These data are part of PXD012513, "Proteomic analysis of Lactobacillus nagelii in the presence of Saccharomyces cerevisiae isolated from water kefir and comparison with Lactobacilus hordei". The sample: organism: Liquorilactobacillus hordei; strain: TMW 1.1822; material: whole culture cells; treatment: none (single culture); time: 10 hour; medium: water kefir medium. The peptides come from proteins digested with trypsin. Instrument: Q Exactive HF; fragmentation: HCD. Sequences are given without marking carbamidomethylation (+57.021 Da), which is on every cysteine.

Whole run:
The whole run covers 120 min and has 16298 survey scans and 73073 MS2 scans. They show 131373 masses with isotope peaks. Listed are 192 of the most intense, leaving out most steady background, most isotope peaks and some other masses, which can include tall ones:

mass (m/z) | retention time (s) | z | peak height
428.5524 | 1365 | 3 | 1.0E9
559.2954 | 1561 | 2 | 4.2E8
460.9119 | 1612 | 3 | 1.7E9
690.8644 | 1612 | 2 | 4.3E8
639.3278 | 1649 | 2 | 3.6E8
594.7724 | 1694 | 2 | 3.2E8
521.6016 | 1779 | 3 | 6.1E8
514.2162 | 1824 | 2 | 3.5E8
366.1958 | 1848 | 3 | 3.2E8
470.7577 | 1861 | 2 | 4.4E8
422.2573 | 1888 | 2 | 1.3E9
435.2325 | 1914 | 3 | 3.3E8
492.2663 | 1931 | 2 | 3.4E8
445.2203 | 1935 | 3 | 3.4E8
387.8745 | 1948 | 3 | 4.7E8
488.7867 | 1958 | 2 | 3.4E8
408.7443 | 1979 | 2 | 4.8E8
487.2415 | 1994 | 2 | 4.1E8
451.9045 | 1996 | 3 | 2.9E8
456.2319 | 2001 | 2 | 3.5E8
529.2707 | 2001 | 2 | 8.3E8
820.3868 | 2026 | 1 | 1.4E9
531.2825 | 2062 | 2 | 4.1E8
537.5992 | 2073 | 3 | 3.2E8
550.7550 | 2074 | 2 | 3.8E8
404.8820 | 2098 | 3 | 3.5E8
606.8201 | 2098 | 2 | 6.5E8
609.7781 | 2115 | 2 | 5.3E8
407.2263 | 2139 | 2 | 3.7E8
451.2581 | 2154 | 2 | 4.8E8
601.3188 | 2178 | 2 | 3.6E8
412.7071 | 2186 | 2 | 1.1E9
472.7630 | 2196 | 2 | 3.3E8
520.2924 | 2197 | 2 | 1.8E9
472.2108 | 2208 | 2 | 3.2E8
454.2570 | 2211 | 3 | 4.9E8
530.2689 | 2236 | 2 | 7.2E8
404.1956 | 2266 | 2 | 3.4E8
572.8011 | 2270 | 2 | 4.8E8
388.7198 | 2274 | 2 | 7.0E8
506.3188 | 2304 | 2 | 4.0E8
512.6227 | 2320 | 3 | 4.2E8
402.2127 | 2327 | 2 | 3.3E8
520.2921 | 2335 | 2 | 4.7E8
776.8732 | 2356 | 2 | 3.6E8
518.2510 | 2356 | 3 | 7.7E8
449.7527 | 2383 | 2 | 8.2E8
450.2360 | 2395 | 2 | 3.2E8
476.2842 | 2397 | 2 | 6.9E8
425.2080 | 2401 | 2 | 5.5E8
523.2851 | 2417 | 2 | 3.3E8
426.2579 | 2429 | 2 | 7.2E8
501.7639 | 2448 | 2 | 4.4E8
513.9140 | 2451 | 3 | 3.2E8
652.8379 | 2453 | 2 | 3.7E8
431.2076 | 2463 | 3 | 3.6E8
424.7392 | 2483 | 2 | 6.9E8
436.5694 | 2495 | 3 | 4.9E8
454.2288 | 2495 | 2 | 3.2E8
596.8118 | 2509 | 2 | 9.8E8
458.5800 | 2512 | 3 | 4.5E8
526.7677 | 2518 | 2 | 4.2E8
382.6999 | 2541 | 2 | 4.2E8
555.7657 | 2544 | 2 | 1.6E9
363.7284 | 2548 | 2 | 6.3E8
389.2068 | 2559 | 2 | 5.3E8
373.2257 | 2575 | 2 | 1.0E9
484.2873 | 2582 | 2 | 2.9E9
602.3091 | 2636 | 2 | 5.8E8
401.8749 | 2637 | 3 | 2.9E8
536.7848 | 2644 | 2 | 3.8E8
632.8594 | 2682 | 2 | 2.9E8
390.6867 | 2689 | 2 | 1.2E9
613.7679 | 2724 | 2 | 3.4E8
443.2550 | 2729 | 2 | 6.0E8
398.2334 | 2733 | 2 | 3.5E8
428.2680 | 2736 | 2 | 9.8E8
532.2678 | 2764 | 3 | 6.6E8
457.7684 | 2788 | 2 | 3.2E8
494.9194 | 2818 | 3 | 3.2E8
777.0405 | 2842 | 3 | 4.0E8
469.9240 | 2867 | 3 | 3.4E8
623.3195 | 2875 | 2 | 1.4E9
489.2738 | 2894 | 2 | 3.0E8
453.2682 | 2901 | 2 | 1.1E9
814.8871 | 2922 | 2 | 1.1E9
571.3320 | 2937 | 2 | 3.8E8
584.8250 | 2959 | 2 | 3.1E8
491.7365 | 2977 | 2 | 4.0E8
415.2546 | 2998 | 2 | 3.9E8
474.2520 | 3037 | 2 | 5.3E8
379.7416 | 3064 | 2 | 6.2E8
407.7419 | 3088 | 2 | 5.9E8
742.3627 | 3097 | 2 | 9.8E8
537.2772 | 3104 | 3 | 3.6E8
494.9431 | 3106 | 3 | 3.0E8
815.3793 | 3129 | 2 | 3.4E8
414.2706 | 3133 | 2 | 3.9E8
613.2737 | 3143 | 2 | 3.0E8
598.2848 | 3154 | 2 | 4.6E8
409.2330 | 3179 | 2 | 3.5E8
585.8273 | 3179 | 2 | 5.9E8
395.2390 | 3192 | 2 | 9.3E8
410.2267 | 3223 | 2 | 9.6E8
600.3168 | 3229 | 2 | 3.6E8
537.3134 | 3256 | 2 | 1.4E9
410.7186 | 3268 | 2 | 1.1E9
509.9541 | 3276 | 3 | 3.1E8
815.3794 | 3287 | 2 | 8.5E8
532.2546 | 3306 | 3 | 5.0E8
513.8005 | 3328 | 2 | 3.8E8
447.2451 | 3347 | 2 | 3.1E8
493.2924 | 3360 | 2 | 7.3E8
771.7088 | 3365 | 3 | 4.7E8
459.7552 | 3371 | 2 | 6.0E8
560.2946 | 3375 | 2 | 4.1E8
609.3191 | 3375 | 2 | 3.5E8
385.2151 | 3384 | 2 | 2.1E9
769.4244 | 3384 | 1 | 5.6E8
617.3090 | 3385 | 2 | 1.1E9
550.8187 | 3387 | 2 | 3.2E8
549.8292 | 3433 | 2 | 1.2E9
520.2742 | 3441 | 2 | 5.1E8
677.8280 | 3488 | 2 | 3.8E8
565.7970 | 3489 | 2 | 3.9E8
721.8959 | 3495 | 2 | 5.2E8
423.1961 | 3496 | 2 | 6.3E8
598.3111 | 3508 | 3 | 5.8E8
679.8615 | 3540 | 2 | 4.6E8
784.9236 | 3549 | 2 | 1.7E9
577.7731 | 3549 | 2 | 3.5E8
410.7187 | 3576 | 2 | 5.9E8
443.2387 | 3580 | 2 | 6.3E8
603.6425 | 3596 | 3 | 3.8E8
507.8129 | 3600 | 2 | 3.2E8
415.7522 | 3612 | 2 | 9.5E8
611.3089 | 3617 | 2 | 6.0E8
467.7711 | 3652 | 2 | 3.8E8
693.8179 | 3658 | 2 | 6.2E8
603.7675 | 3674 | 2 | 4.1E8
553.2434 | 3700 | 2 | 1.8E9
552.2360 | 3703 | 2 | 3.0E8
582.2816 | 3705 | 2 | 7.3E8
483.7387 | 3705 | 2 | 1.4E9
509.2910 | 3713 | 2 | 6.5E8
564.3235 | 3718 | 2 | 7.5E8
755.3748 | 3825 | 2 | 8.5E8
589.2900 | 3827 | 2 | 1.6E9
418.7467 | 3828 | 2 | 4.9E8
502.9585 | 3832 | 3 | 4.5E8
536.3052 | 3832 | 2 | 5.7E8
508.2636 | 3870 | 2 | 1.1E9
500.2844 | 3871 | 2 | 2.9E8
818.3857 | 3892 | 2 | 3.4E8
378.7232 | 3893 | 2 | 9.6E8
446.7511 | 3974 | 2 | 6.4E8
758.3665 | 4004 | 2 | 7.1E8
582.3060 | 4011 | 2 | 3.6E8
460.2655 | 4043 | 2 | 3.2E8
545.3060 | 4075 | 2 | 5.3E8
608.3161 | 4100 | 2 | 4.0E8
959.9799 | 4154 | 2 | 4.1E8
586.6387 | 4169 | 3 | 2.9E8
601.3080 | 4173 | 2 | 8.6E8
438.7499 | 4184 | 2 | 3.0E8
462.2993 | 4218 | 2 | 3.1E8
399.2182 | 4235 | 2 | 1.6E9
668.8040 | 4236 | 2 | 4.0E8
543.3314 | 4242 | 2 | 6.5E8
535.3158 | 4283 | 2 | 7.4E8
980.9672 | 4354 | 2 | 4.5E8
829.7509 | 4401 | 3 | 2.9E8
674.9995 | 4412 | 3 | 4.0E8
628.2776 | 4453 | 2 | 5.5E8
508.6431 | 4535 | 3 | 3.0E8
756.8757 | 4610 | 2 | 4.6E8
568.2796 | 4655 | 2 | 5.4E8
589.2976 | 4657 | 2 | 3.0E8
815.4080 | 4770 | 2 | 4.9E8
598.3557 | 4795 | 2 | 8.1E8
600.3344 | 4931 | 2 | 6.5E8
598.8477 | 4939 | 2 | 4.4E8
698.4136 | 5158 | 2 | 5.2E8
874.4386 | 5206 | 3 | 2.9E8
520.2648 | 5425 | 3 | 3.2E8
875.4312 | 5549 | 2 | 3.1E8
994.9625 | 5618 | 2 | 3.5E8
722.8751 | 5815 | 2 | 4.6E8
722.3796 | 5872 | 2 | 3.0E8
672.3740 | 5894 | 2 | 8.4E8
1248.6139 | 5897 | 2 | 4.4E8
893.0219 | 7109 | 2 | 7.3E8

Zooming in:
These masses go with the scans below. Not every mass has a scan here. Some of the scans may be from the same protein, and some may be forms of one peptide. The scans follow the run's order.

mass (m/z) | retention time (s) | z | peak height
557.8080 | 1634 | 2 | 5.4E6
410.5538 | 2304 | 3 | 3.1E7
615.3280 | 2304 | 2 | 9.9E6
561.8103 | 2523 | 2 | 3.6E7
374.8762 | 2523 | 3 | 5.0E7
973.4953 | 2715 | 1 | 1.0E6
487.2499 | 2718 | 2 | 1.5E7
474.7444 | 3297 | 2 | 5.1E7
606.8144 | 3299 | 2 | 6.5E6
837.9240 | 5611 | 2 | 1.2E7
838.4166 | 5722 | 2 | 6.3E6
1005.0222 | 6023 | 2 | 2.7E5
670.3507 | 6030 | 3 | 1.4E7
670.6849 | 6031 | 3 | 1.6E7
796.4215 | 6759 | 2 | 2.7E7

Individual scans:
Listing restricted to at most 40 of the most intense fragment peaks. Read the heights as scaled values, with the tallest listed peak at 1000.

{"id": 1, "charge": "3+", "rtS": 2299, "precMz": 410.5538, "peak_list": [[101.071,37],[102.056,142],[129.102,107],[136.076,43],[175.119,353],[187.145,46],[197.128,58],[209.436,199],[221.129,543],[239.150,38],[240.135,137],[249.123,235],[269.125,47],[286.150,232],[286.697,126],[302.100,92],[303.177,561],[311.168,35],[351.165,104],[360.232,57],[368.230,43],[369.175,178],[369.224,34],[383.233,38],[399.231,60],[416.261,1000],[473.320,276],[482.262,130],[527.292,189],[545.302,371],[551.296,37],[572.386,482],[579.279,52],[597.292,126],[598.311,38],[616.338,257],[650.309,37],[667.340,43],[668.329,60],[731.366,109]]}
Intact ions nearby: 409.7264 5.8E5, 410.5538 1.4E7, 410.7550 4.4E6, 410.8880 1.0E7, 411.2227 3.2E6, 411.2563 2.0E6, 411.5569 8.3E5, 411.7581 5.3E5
Assignment: QKELDAELQR [0.99]
Peak labels: {"y1": 175.12, "y2": 303.18, "y3": 416.26, "y4": 545.30, "y5": 616.34, "y6": 731.37, "y9++": 551.30, "y2-NH3": 286.15, "y3-NH3": 399.23, "y4-H2O": 527.29, "b2-H2O": 239.15, "b2-NH3": 240.14, "b3-NH3": 369.18, "b4-NH3": 482.26, "b5-NH3": 597.29, "b6-H2O": 667.34, "b6-NH3": 668.33, "a1": 101.07, "imm(E)": 102.06}

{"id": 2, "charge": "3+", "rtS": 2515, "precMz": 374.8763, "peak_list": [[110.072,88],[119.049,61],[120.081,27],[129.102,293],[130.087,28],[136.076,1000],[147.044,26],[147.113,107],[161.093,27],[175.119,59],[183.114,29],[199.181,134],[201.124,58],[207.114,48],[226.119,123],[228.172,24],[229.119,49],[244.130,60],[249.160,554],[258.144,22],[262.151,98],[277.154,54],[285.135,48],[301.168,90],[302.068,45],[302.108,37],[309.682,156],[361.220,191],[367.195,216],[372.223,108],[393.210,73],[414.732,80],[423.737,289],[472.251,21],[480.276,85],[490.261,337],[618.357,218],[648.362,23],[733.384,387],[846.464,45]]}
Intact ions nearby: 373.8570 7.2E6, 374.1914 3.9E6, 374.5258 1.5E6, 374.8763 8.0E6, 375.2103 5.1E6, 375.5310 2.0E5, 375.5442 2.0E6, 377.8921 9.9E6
Assignment: YIIDKEVSR [0.99]
Peak labels: {"y1": 175.12, "y2": 262.15, "y3": 361.22, "y4": 490.26, "y5": 618.36, "y5++": 309.68, "y6": 733.38, "y6++": 367.20, "y7": 846.46, "y7++": 423.74, "y8++": 480.28, "b2": 277.15, "y4-H2O": 472.25, "y5-NH3++": 301.17, "y7-H2O++": 414.73, "a2": 249.16, "internal ID-CO": 201.12, "internal ID": 229.12, "internal DK": 244.13, "internal KE": 258.14, "imm(Y)": 136.08}

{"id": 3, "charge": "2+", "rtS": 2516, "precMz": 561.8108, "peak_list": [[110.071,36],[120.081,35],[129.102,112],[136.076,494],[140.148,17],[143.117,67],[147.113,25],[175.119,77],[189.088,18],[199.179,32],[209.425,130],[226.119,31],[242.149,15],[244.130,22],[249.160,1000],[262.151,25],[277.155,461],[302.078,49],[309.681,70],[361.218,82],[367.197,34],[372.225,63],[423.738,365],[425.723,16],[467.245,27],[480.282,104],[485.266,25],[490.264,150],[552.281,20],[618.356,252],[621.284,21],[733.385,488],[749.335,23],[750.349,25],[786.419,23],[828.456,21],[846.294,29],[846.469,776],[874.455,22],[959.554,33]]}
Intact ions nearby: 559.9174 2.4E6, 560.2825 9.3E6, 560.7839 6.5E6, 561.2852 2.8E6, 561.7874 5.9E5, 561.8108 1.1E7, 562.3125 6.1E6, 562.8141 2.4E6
The same neutral mass as scan 2, in a different charge state and at about the same time. Recurring here: scan 2's y4, y5, y5++, y6, y6++, y7, y7++ and y8++.
Assignment: YIIDKEVSR [0.99]
Peak labels: {"y1": 175.12, "y2": 262.15, "y3": 361.22, "y4": 490.26, "y5": 618.36, "y5++": 309.68, "y6": 733.39, "y6++": 367.20, "y7": 846.47, "y7++": 423.74, "y8": 959.55, "y8++": 480.28, "b2": 277.16, "y7-H2O": 828.46, "b3-H2O": 372.23, "a2": 249.16, "internal DK": 244.13, "imm(Y)": 136.08}

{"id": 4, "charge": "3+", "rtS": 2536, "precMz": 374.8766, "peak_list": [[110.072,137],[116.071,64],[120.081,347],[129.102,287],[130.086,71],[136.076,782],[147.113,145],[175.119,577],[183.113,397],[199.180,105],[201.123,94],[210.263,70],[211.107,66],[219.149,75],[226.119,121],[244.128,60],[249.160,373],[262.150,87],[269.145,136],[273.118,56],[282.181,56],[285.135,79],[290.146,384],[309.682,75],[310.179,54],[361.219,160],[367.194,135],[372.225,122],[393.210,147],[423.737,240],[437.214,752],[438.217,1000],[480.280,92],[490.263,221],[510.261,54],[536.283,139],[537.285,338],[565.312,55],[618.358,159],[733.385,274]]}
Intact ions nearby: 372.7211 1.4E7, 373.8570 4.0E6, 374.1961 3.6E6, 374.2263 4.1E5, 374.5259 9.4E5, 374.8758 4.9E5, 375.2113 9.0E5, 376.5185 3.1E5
Same precursor as scan 2 and at about the same time. The peaks in common include scan 2's y3, y4, y5, y5++, y6, y6++, y7++ and y8++.
Assignment: YIIDKEVSR [0.99]
Peak labels: {"y1": 175.12, "y2": 262.15, "y3": 361.22, "y4": 490.26, "y5": 618.36, "y5++": 309.68, "y6": 733.39, "y6++": 367.19, "y7++": 423.74, "y8++": 480.28, "b3-H2O": 372.23, "a2": 249.16, "imm(Y)": 136.08}

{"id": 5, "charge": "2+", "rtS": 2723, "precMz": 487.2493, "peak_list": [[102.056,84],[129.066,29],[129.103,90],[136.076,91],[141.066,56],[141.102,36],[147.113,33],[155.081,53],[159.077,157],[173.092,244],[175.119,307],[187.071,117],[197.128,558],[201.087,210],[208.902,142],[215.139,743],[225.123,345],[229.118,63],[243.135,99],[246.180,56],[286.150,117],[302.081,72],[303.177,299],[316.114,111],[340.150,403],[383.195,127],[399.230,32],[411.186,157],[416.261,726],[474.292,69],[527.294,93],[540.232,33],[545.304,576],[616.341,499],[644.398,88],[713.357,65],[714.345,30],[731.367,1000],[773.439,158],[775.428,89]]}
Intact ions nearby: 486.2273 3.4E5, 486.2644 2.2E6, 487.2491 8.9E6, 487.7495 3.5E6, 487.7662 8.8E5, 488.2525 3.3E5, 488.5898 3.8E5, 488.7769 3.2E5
Compared with scan 1, this peptide measures about 256.16 Da lighter. Shared peaks include scan 1's y1, y2, y3, y4, y5 and y6.
Assignment: ELDAELQR [0.99]
Peak labels: {"y1": 175.12, "y2": 303.18, "y3": 416.26, "y4": 545.30, "y5": 616.34, "y6": 731.37, "b2": 243.14, "y2-NH3": 286.15, "y3-NH3": 399.23, "y4-H2O": 527.29, "y6-H2O": 713.36, "y6-NH3": 714.35, "b2-H2O": 225.12, "b3-H2O": 340.15, "b4-H2O": 411.19, "b5-H2O": 540.23, "a1": 102.06, "a2": 215.14, "internal DA-CO": 159.08, "internal AE-CO": 173.09, "internal DA": 187.07, "internal AE": 201.09, "internal LD": 229.12, "internal DAE": 316.11}

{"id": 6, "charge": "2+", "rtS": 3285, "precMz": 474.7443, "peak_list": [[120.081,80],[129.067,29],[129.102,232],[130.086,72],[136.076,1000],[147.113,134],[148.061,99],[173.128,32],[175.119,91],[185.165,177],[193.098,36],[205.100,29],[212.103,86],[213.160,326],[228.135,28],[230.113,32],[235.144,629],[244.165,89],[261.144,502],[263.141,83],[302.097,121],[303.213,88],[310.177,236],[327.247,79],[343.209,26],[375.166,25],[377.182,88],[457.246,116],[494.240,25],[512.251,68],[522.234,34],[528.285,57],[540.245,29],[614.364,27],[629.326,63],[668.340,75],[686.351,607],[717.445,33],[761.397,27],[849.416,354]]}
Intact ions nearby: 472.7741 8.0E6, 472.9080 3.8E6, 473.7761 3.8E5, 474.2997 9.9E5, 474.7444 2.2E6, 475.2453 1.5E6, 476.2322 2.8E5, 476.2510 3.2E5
Assignment: VYGTAFYK [0.99]
Peak labels: {"y1": 147.11, "y2": 310.18, "y3": 457.25, "y4": 528.29, "y5": 629.33, "y6": 686.35, "y7": 849.42, "b2": 263.14, "y1-H2O": 129.10, "y1-NH3": 130.09, "y6-H2O": 668.34, "a2": 235.14, "internal GTA-H2O": 212.10, "internal GTA": 230.11, "internal GTAF": 377.18, "imm(F)": 120.08, "imm(Y)": 136.08}

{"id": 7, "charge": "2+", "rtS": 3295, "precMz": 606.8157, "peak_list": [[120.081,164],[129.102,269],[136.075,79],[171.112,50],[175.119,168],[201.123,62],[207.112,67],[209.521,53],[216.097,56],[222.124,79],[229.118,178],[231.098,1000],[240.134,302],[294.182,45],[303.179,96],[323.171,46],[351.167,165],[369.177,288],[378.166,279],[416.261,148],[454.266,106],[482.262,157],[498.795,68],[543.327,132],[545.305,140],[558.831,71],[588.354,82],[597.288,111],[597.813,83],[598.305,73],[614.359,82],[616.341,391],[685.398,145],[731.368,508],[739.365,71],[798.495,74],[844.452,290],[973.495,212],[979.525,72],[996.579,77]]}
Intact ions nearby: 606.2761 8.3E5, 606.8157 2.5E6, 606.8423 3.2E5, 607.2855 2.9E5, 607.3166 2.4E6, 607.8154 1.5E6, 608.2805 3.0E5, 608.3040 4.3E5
Compared with scan 1, the neutral mass is about 17.02 Da lighter. The peaks in common include that scan's y1, y2, y3, y4, y5 and y6.
Assignment: [Gln->pyro-Glu]-QKELDAELQR [0.99]
Peak labels: {"y1": 175.12, "y2": 303.18, "y3": 416.26, "y4": 545.31, "y5": 616.34, "y6": 731.37, "y7": 844.45, "y8": 973.50, "b2": 240.13, "b3": 369.18, "b4": 482.26, "b5": 597.29, "b2-H2O": 222.12, "b3-H2O": 351.17, "a4": 454.27, "parent-H2O++": 597.81, "parent-NH3++": 598.31, "internal LD-CO": 201.12, "internal LD": 229.12}
Further peaks fit a co-eluting peptide: TNPTLAAPGTIR (2+, m/z 606.34): b2 216.10, y5 543.33, y6 614.36, y7 685.40, y10 996.58

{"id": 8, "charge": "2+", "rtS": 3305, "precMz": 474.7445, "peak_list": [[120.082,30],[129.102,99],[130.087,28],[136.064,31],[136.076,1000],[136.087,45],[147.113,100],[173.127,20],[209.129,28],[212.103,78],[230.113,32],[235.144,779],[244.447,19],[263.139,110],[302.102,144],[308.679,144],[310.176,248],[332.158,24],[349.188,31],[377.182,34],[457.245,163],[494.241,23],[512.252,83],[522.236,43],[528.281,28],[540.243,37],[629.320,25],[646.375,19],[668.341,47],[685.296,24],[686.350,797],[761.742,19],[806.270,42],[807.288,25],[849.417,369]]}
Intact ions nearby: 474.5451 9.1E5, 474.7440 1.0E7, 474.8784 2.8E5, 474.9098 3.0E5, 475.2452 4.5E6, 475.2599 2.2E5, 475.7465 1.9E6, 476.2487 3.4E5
The same precursor as scan 6 and at about the same time. Recurring here: scan 6's b2, y1, y2, y3, y4, y6 and y7.
Assignment: VYGTAFYK [0.99]
Peak labels: {"y1": 147.11, "y2": 310.18, "y3": 457.25, "y4": 528.28, "y6": 686.35, "y7": 849.42, "b2": 263.14, "y1-H2O": 129.10, "y1-NH3": 130.09, "y6-H2O": 668.34, "a2": 235.14, "internal GTA-H2O": 212.10, "internal GTA": 230.11, "internal GTAF": 377.18, "imm(F)": 120.08, "imm(Y)": 136.08}

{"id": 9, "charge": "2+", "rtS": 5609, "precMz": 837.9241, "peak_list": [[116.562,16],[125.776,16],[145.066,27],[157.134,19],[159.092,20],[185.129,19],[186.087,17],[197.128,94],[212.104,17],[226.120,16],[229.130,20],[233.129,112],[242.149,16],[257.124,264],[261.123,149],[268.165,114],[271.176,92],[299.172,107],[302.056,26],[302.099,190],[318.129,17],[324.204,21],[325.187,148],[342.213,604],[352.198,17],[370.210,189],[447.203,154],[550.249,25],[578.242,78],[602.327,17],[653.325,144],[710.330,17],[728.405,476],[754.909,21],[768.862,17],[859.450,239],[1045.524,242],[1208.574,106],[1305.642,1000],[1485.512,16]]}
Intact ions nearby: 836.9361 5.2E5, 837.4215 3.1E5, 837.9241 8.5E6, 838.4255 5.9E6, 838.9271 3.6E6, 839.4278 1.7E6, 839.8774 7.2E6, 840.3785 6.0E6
Assignment: AGAGLPYWMPNGATIR [0.90]
Peak labels: {"y7": 728.41, "y8": 859.45, "y9": 1045.52, "y11": 1305.64, "y11++": 653.33, "b4": 257.12, "b5": 370.21, "y2-NH3": 271.18, "b5-H2O": 352.20, "a4": 229.13, "a5": 342.21, "internal GAG": 186.09, "internal PN": 212.10, "internal PY-CO": 233.13, "internal AGL": 242.15, "internal PY": 261.12, "internal GLP": 268.17, "internal GAGL": 299.17, "internal WM": 318.13, "internal PYW": 447.20, "internal PYWM": 578.24, "imm(W)": 159.09}

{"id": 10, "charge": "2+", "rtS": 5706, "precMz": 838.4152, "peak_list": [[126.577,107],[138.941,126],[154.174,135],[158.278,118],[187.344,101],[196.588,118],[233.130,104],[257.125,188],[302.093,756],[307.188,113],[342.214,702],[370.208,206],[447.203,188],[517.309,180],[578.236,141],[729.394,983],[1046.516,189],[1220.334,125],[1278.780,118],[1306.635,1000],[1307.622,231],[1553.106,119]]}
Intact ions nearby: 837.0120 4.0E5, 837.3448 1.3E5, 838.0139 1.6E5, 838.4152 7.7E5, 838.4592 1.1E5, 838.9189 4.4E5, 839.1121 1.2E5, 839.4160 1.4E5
Compared with scan 9, this peptide measures about 0.98 Da heavier. The peaks in common include scan 9's b4 and b5. Moved by the same mass: that scan's y7 to 729.39, y9 to 1046.52, y11 to 1306.64.
Assignment: AGAGLPYWMPN[Deamidated]GATIR [0.90]
Peak labels: {"y5": 517.31, "y7": 729.39, "y9": 1046.52, "y11": 1306.64, "b4": 257.13, "b5": 370.21, "a5": 342.21, "internal PYW": 447.20}

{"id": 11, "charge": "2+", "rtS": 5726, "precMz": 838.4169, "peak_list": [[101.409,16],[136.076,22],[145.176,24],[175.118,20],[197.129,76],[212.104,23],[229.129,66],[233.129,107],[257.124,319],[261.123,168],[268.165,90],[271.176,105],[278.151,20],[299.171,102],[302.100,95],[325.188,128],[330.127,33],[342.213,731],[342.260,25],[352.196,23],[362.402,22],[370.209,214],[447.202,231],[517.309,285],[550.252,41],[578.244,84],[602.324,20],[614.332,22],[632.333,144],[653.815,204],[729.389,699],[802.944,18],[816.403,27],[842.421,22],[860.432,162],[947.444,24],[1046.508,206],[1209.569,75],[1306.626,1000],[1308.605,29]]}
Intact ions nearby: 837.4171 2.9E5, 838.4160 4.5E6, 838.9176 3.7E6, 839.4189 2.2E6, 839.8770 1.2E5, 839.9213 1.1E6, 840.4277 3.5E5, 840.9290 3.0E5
The same precursor as scan 10 and at about the same time. Recurring here: that scan's b4, b5, y5, y7, y9 and y11.
Assignment: AGAGLPYWMPN[Deamidated]GATIR [0.99]
Peak labels: {"y1": 175.12, "y5": 517.31, "y6": 632.33, "y7": 729.39, "y8": 860.43, "y9": 1046.51, "y10": 1209.57, "y11": 1306.63, "y11++": 653.82, "b4": 257.12, "b5": 370.21, "b8": 816.40, "b9": 947.44, "y2-NH3": 271.18, "y8-H2O": 842.42, "b5-H2O": 352.20, "a4": 229.13, "a5": 342.21, "internal PY-CO": 233.13, "internal PY": 261.12, "internal GLP": 268.17, "internal GAGL": 299.17, "internal PYW": 447.20, "internal PYWM": 578.24, "imm(Y)": 136.08}

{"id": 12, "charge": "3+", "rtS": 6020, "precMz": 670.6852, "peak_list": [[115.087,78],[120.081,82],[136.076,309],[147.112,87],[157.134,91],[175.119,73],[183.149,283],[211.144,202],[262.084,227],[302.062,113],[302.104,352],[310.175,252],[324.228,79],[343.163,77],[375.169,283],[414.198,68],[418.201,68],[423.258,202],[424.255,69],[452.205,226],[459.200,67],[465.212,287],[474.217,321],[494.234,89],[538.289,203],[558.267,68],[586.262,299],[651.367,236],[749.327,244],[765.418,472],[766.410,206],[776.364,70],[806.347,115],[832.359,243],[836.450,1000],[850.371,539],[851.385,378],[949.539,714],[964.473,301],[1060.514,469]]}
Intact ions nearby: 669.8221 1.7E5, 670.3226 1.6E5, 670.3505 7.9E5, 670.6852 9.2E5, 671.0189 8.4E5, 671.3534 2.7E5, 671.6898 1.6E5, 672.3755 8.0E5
Assignment: GYEHVYTPILANLDLYK as its M+1 isotope [0.99]
Peak labels: {"y1": 147.11, "y2": 310.18, "y3": 423.26, "y4": 538.29, "y5": 651.37, "y6": 765.42, "y7": 836.45, "y8": 949.54, "b5": 586.26, "b6": 749.33, "b6++": 375.17, "b7": 850.37, "b8++": 474.22, "b9": 1060.51, "b7-H2O": 832.36, "b8-H2O++": 465.21, "a5": 558.27, "internal PI-CO": 183.15, "internal PI": 211.14, "internal PIL": 324.23, "internal NLD": 343.16, "internal ANLD": 414.20, "imm(Y)": 136.08}

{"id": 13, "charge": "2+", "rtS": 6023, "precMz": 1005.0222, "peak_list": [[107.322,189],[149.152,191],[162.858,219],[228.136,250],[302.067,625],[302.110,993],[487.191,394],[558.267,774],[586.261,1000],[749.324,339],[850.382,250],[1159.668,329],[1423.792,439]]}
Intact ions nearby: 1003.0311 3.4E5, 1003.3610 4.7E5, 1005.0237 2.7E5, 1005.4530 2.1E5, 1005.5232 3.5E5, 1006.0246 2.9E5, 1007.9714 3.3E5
Assignment: GYEHVYTPILANLDLYK [0.90]
Peak labels: {"y10": 1159.67, "y12": 1423.79, "b4": 487.19, "b5": 586.26, "b6": 749.32, "b7": 850.38, "a5": 558.27, "internal NL": 228.14}

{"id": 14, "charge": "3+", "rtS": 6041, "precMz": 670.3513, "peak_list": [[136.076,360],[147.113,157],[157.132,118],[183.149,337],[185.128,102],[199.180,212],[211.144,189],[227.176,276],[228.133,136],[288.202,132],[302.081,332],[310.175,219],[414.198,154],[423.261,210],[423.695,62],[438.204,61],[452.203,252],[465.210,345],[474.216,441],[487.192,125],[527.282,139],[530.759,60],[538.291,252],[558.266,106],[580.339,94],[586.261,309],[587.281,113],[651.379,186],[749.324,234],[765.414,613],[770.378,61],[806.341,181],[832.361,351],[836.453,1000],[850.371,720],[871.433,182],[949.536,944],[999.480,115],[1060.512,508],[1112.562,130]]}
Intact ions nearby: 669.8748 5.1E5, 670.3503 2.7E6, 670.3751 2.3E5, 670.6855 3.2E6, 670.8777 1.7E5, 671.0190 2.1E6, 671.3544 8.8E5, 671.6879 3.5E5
Same neutral mass as scan 13, in a different charge state and at about the same time. The peaks in common include that scan's b4, b5, b6 and b7.
Assignment: GYEHVYTPILANLDLYK [0.99]
Peak labels: {"y1": 147.11, "y2": 310.18, "y3": 423.26, "y4": 538.29, "y5": 651.38, "y6": 765.41, "y7": 836.45, "y8": 949.54, "y10++": 580.34, "b4": 487.19, "b5": 586.26, "b6": 749.32, "b7": 850.37, "b8++": 474.22, "b9": 1060.51, "b9++": 530.76, "b7-H2O": 832.36, "b8-H2O++": 465.21, "a5": 558.27, "internal LA-CO": 157.13, "internal PI-CO": 183.15, "internal LA": 185.13, "internal IL-CO": 199.18, "internal PI": 211.14, "internal IL": 227.18, "internal NL": 228.13, "internal ANLD": 414.20, "imm(Y)": 136.08}

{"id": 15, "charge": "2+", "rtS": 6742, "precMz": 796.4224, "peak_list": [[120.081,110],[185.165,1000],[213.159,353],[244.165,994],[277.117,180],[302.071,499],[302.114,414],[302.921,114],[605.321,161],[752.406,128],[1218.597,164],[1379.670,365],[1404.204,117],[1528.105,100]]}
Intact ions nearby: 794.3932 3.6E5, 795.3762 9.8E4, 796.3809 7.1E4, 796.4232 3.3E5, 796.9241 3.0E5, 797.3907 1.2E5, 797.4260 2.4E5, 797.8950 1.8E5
Assignment: VIGNDLDLFFVDPK [0.90]
Peak labels: {"y2": 244.17, "y5": 605.32, "y6": 752.41, "y12": 1379.67, "b2": 213.16, "a2": 185.17, "imm(F)": 120.08}

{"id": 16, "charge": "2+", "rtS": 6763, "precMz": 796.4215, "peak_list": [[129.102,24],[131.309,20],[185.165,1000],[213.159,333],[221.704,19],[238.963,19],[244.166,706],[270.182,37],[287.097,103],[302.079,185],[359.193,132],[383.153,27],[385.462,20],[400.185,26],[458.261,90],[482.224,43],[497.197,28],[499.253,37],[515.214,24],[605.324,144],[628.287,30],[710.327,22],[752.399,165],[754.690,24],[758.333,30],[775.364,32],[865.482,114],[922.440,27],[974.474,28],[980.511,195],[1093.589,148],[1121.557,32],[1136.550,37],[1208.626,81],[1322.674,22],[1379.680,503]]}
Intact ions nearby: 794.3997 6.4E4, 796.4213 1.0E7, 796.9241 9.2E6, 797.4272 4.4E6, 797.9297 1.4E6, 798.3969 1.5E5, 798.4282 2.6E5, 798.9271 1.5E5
Same precursor as scan 15 and at about the same time. Shared peaks include scan 15's b2, y2, y5, y6 and y12.
Assignment: VIGNDLDLFFVDPK [0.99]
Peak labels: {"y2": 244.17, "y3": 359.19, "y4": 458.26, "y5": 605.32, "y6": 752.40, "y7": 865.48, "y8": 980.51, "y9": 1093.59, "y10": 1208.63, "y11": 1322.67, "y12": 1379.68, "b2": 213.16, "b3": 270.18, "b5": 499.25, "y1-H2O": 129.10, "b5-NH3": 482.22, "b7-NH3": 710.33, "a2": 185.17, "internal GND": 287.10, "internal IGND": 400.19}

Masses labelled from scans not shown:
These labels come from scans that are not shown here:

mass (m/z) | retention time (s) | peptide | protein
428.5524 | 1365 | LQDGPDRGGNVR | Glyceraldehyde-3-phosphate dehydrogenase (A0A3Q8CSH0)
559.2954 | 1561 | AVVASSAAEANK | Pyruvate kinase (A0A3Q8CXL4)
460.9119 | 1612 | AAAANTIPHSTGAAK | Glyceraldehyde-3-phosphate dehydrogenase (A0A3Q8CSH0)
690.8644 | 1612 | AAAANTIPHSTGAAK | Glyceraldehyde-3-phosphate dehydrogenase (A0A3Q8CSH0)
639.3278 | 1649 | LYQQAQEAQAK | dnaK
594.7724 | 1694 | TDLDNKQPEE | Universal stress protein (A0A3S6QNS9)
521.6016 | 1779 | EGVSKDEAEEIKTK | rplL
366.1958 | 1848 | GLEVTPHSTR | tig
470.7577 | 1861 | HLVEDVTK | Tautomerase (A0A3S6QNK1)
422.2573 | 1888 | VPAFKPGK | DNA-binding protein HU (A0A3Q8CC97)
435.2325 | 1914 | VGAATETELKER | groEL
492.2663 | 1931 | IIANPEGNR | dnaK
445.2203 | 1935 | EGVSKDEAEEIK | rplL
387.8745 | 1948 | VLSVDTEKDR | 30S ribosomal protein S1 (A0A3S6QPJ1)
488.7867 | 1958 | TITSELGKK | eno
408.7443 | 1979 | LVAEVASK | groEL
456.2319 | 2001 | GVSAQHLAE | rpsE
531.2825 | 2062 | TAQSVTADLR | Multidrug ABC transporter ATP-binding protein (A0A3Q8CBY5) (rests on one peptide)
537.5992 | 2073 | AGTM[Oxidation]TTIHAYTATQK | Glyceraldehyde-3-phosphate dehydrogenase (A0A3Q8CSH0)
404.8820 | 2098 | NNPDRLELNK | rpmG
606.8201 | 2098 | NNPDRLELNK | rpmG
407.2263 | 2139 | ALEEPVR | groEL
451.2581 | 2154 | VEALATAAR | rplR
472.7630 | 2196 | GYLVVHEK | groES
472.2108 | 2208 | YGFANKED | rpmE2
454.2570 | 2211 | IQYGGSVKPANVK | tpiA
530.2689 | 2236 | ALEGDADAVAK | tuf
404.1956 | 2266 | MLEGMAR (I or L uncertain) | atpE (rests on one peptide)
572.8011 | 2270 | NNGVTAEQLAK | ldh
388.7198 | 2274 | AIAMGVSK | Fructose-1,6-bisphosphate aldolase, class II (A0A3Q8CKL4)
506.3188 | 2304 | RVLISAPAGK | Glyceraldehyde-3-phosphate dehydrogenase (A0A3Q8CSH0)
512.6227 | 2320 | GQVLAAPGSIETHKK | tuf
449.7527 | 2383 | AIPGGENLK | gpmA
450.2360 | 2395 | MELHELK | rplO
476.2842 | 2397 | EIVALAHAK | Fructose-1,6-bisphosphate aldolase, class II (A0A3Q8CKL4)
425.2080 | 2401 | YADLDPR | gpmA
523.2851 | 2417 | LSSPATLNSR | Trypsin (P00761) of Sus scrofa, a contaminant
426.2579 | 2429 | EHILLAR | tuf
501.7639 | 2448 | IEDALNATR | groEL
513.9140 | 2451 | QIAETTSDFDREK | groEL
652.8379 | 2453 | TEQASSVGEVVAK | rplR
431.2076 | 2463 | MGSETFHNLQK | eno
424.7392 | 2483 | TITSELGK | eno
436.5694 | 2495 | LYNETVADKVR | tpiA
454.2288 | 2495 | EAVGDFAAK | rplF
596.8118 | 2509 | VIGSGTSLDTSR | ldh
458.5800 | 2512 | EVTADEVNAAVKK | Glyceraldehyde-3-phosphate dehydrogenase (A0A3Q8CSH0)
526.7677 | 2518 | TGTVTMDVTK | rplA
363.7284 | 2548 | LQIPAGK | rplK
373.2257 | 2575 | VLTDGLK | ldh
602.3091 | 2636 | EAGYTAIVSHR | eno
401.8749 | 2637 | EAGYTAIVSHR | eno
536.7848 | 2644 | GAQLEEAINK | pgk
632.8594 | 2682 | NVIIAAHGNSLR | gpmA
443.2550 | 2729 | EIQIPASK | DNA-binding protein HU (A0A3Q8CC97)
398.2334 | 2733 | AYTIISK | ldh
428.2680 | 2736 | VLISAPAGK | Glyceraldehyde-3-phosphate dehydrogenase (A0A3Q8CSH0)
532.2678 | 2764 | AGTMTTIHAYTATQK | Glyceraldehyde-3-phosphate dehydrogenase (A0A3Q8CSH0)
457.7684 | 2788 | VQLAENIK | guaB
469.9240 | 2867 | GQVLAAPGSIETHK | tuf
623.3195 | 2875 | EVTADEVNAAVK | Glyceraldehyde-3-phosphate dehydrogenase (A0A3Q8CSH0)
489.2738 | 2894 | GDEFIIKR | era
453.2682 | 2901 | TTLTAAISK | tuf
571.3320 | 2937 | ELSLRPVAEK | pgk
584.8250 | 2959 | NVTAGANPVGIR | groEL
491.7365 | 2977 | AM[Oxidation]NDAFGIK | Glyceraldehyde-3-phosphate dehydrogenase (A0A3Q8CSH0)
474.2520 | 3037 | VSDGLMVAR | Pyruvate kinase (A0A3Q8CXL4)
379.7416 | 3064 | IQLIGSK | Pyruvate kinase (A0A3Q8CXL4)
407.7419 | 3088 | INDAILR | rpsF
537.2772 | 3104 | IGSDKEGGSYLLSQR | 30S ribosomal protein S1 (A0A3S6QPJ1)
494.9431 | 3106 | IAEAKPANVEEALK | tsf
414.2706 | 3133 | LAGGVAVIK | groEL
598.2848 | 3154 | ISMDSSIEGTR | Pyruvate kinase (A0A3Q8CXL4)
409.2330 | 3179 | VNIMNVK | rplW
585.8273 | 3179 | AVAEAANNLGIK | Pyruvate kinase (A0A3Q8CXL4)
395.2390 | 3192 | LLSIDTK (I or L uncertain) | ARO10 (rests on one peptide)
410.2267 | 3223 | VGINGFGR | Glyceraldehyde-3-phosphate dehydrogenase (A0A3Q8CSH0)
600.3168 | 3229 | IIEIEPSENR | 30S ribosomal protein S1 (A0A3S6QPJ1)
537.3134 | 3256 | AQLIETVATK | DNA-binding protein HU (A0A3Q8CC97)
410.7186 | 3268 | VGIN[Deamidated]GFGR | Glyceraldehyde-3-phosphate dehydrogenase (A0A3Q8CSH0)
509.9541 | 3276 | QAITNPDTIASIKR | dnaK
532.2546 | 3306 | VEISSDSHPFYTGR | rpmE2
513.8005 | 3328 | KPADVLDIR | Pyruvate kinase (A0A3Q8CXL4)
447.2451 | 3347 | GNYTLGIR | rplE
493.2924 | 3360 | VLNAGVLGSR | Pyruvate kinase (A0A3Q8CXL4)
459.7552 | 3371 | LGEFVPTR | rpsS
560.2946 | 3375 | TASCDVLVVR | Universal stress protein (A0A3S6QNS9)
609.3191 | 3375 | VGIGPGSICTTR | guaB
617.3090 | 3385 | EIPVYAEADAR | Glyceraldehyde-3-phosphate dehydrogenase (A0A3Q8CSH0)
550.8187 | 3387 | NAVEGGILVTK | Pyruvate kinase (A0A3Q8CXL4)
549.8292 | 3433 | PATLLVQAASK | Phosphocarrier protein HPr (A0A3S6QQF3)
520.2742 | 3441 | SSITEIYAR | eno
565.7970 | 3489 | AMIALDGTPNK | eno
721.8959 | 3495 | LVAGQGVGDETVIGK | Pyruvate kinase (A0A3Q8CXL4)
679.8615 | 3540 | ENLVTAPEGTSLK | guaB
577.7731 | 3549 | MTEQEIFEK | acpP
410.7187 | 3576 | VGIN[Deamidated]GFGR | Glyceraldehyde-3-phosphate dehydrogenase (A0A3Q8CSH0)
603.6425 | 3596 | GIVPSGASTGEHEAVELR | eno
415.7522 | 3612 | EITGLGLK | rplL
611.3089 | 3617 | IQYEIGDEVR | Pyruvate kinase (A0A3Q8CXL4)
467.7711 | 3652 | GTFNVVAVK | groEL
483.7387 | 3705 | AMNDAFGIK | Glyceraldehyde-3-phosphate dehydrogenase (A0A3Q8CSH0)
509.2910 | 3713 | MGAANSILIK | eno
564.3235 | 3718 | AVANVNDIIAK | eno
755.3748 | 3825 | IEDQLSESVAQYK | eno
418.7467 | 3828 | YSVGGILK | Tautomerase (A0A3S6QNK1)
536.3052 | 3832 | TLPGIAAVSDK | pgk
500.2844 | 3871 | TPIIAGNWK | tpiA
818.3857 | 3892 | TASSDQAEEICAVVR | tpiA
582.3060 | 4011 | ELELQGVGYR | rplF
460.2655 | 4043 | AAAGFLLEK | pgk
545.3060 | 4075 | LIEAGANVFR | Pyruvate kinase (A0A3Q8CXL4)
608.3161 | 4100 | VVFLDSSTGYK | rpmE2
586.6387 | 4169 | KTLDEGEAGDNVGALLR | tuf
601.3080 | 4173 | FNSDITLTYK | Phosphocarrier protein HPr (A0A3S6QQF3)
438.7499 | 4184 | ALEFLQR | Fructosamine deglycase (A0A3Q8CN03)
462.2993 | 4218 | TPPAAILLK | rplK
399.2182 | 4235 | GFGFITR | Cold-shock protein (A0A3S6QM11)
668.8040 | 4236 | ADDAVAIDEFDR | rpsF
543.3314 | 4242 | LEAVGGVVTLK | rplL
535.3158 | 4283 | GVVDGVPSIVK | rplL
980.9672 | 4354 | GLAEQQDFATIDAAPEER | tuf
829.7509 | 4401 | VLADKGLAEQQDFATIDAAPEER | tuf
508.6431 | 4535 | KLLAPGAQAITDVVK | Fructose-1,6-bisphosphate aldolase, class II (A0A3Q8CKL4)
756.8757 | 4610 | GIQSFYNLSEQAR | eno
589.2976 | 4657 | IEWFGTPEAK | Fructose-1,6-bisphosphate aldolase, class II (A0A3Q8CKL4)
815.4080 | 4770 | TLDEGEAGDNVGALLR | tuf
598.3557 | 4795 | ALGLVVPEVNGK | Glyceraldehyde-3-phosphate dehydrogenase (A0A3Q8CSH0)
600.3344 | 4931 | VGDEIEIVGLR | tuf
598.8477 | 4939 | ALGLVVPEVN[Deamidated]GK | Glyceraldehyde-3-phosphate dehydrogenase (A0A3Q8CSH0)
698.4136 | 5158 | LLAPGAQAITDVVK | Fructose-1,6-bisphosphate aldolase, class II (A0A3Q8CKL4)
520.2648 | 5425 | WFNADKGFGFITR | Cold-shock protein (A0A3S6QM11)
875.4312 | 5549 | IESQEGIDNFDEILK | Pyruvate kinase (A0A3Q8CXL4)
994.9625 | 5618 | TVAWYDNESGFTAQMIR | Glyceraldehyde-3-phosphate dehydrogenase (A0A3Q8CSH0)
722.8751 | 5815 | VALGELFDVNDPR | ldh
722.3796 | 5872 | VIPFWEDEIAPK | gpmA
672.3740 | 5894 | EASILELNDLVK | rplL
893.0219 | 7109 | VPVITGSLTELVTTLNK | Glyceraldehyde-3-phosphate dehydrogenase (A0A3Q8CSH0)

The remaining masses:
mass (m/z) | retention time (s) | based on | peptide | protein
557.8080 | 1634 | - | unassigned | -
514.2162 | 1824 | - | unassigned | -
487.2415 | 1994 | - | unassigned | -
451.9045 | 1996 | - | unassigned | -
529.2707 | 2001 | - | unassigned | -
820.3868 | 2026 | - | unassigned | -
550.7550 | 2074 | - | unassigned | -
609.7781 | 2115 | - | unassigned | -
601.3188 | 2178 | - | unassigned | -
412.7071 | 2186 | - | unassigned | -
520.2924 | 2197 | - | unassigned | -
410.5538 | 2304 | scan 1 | QKELDAELQR | thrS
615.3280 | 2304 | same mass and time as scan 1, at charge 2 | QKELDAELQR | thrS
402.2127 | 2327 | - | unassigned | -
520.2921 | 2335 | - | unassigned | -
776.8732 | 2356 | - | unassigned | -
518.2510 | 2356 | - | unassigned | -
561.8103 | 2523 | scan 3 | YIIDKEVSR | thrS
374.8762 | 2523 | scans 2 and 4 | YIIDKEVSR | thrS
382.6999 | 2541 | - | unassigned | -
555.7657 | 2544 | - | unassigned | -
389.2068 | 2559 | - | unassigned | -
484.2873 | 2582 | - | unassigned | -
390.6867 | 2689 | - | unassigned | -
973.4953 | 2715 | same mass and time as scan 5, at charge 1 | ELDAELQR | thrS
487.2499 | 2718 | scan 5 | ELDAELQR | thrS
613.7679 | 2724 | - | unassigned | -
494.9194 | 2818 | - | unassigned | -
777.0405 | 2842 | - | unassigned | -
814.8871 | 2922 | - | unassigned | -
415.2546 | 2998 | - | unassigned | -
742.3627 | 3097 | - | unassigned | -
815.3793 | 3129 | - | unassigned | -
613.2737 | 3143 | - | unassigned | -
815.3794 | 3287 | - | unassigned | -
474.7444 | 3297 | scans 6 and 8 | VYGTAFYK | thrS
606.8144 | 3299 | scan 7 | [Gln->pyro-Glu]-QKELDAELQR | thrS
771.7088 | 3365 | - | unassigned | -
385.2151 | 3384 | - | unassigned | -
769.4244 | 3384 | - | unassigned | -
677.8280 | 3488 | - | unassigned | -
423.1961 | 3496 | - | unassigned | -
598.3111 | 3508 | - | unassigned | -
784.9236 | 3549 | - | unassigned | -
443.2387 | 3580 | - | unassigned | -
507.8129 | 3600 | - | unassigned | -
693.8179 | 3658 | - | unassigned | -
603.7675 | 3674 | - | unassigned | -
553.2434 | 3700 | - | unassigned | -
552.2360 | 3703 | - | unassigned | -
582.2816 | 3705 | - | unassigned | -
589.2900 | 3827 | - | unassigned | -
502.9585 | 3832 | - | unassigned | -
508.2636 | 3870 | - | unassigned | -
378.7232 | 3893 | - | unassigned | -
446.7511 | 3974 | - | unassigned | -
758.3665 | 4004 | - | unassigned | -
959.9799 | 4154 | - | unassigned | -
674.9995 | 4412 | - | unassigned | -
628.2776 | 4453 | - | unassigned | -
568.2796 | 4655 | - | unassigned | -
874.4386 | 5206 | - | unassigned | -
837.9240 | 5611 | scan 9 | AGAGLPYWMPNGATIR | thrS
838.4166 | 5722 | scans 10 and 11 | AGAGLPYWMPN[Deamidated]GATIR | thrS
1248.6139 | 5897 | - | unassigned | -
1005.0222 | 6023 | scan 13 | GYEHVYTPILANLDLYK | thrS
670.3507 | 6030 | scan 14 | GYEHVYTPILANLDLYK | thrS
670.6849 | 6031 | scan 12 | GYEHVYTPILANLDLYK as its M+1 isotope | thrS
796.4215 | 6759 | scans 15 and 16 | VIGNDLDLFFVDPK | thrS

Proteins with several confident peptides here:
- Scans 1, 2, 3, 4, 5, 6, 7, 8, 9, 10, 11, 12, 13, 14, 15 and 16: 7 peptides of Threonine--tRNA ligase (thrS, A0A3Q8C9X4, Liquorilactobacillus hordei). These scans cover residues 216-233, 244-273 and 279-304 of its 645 residues.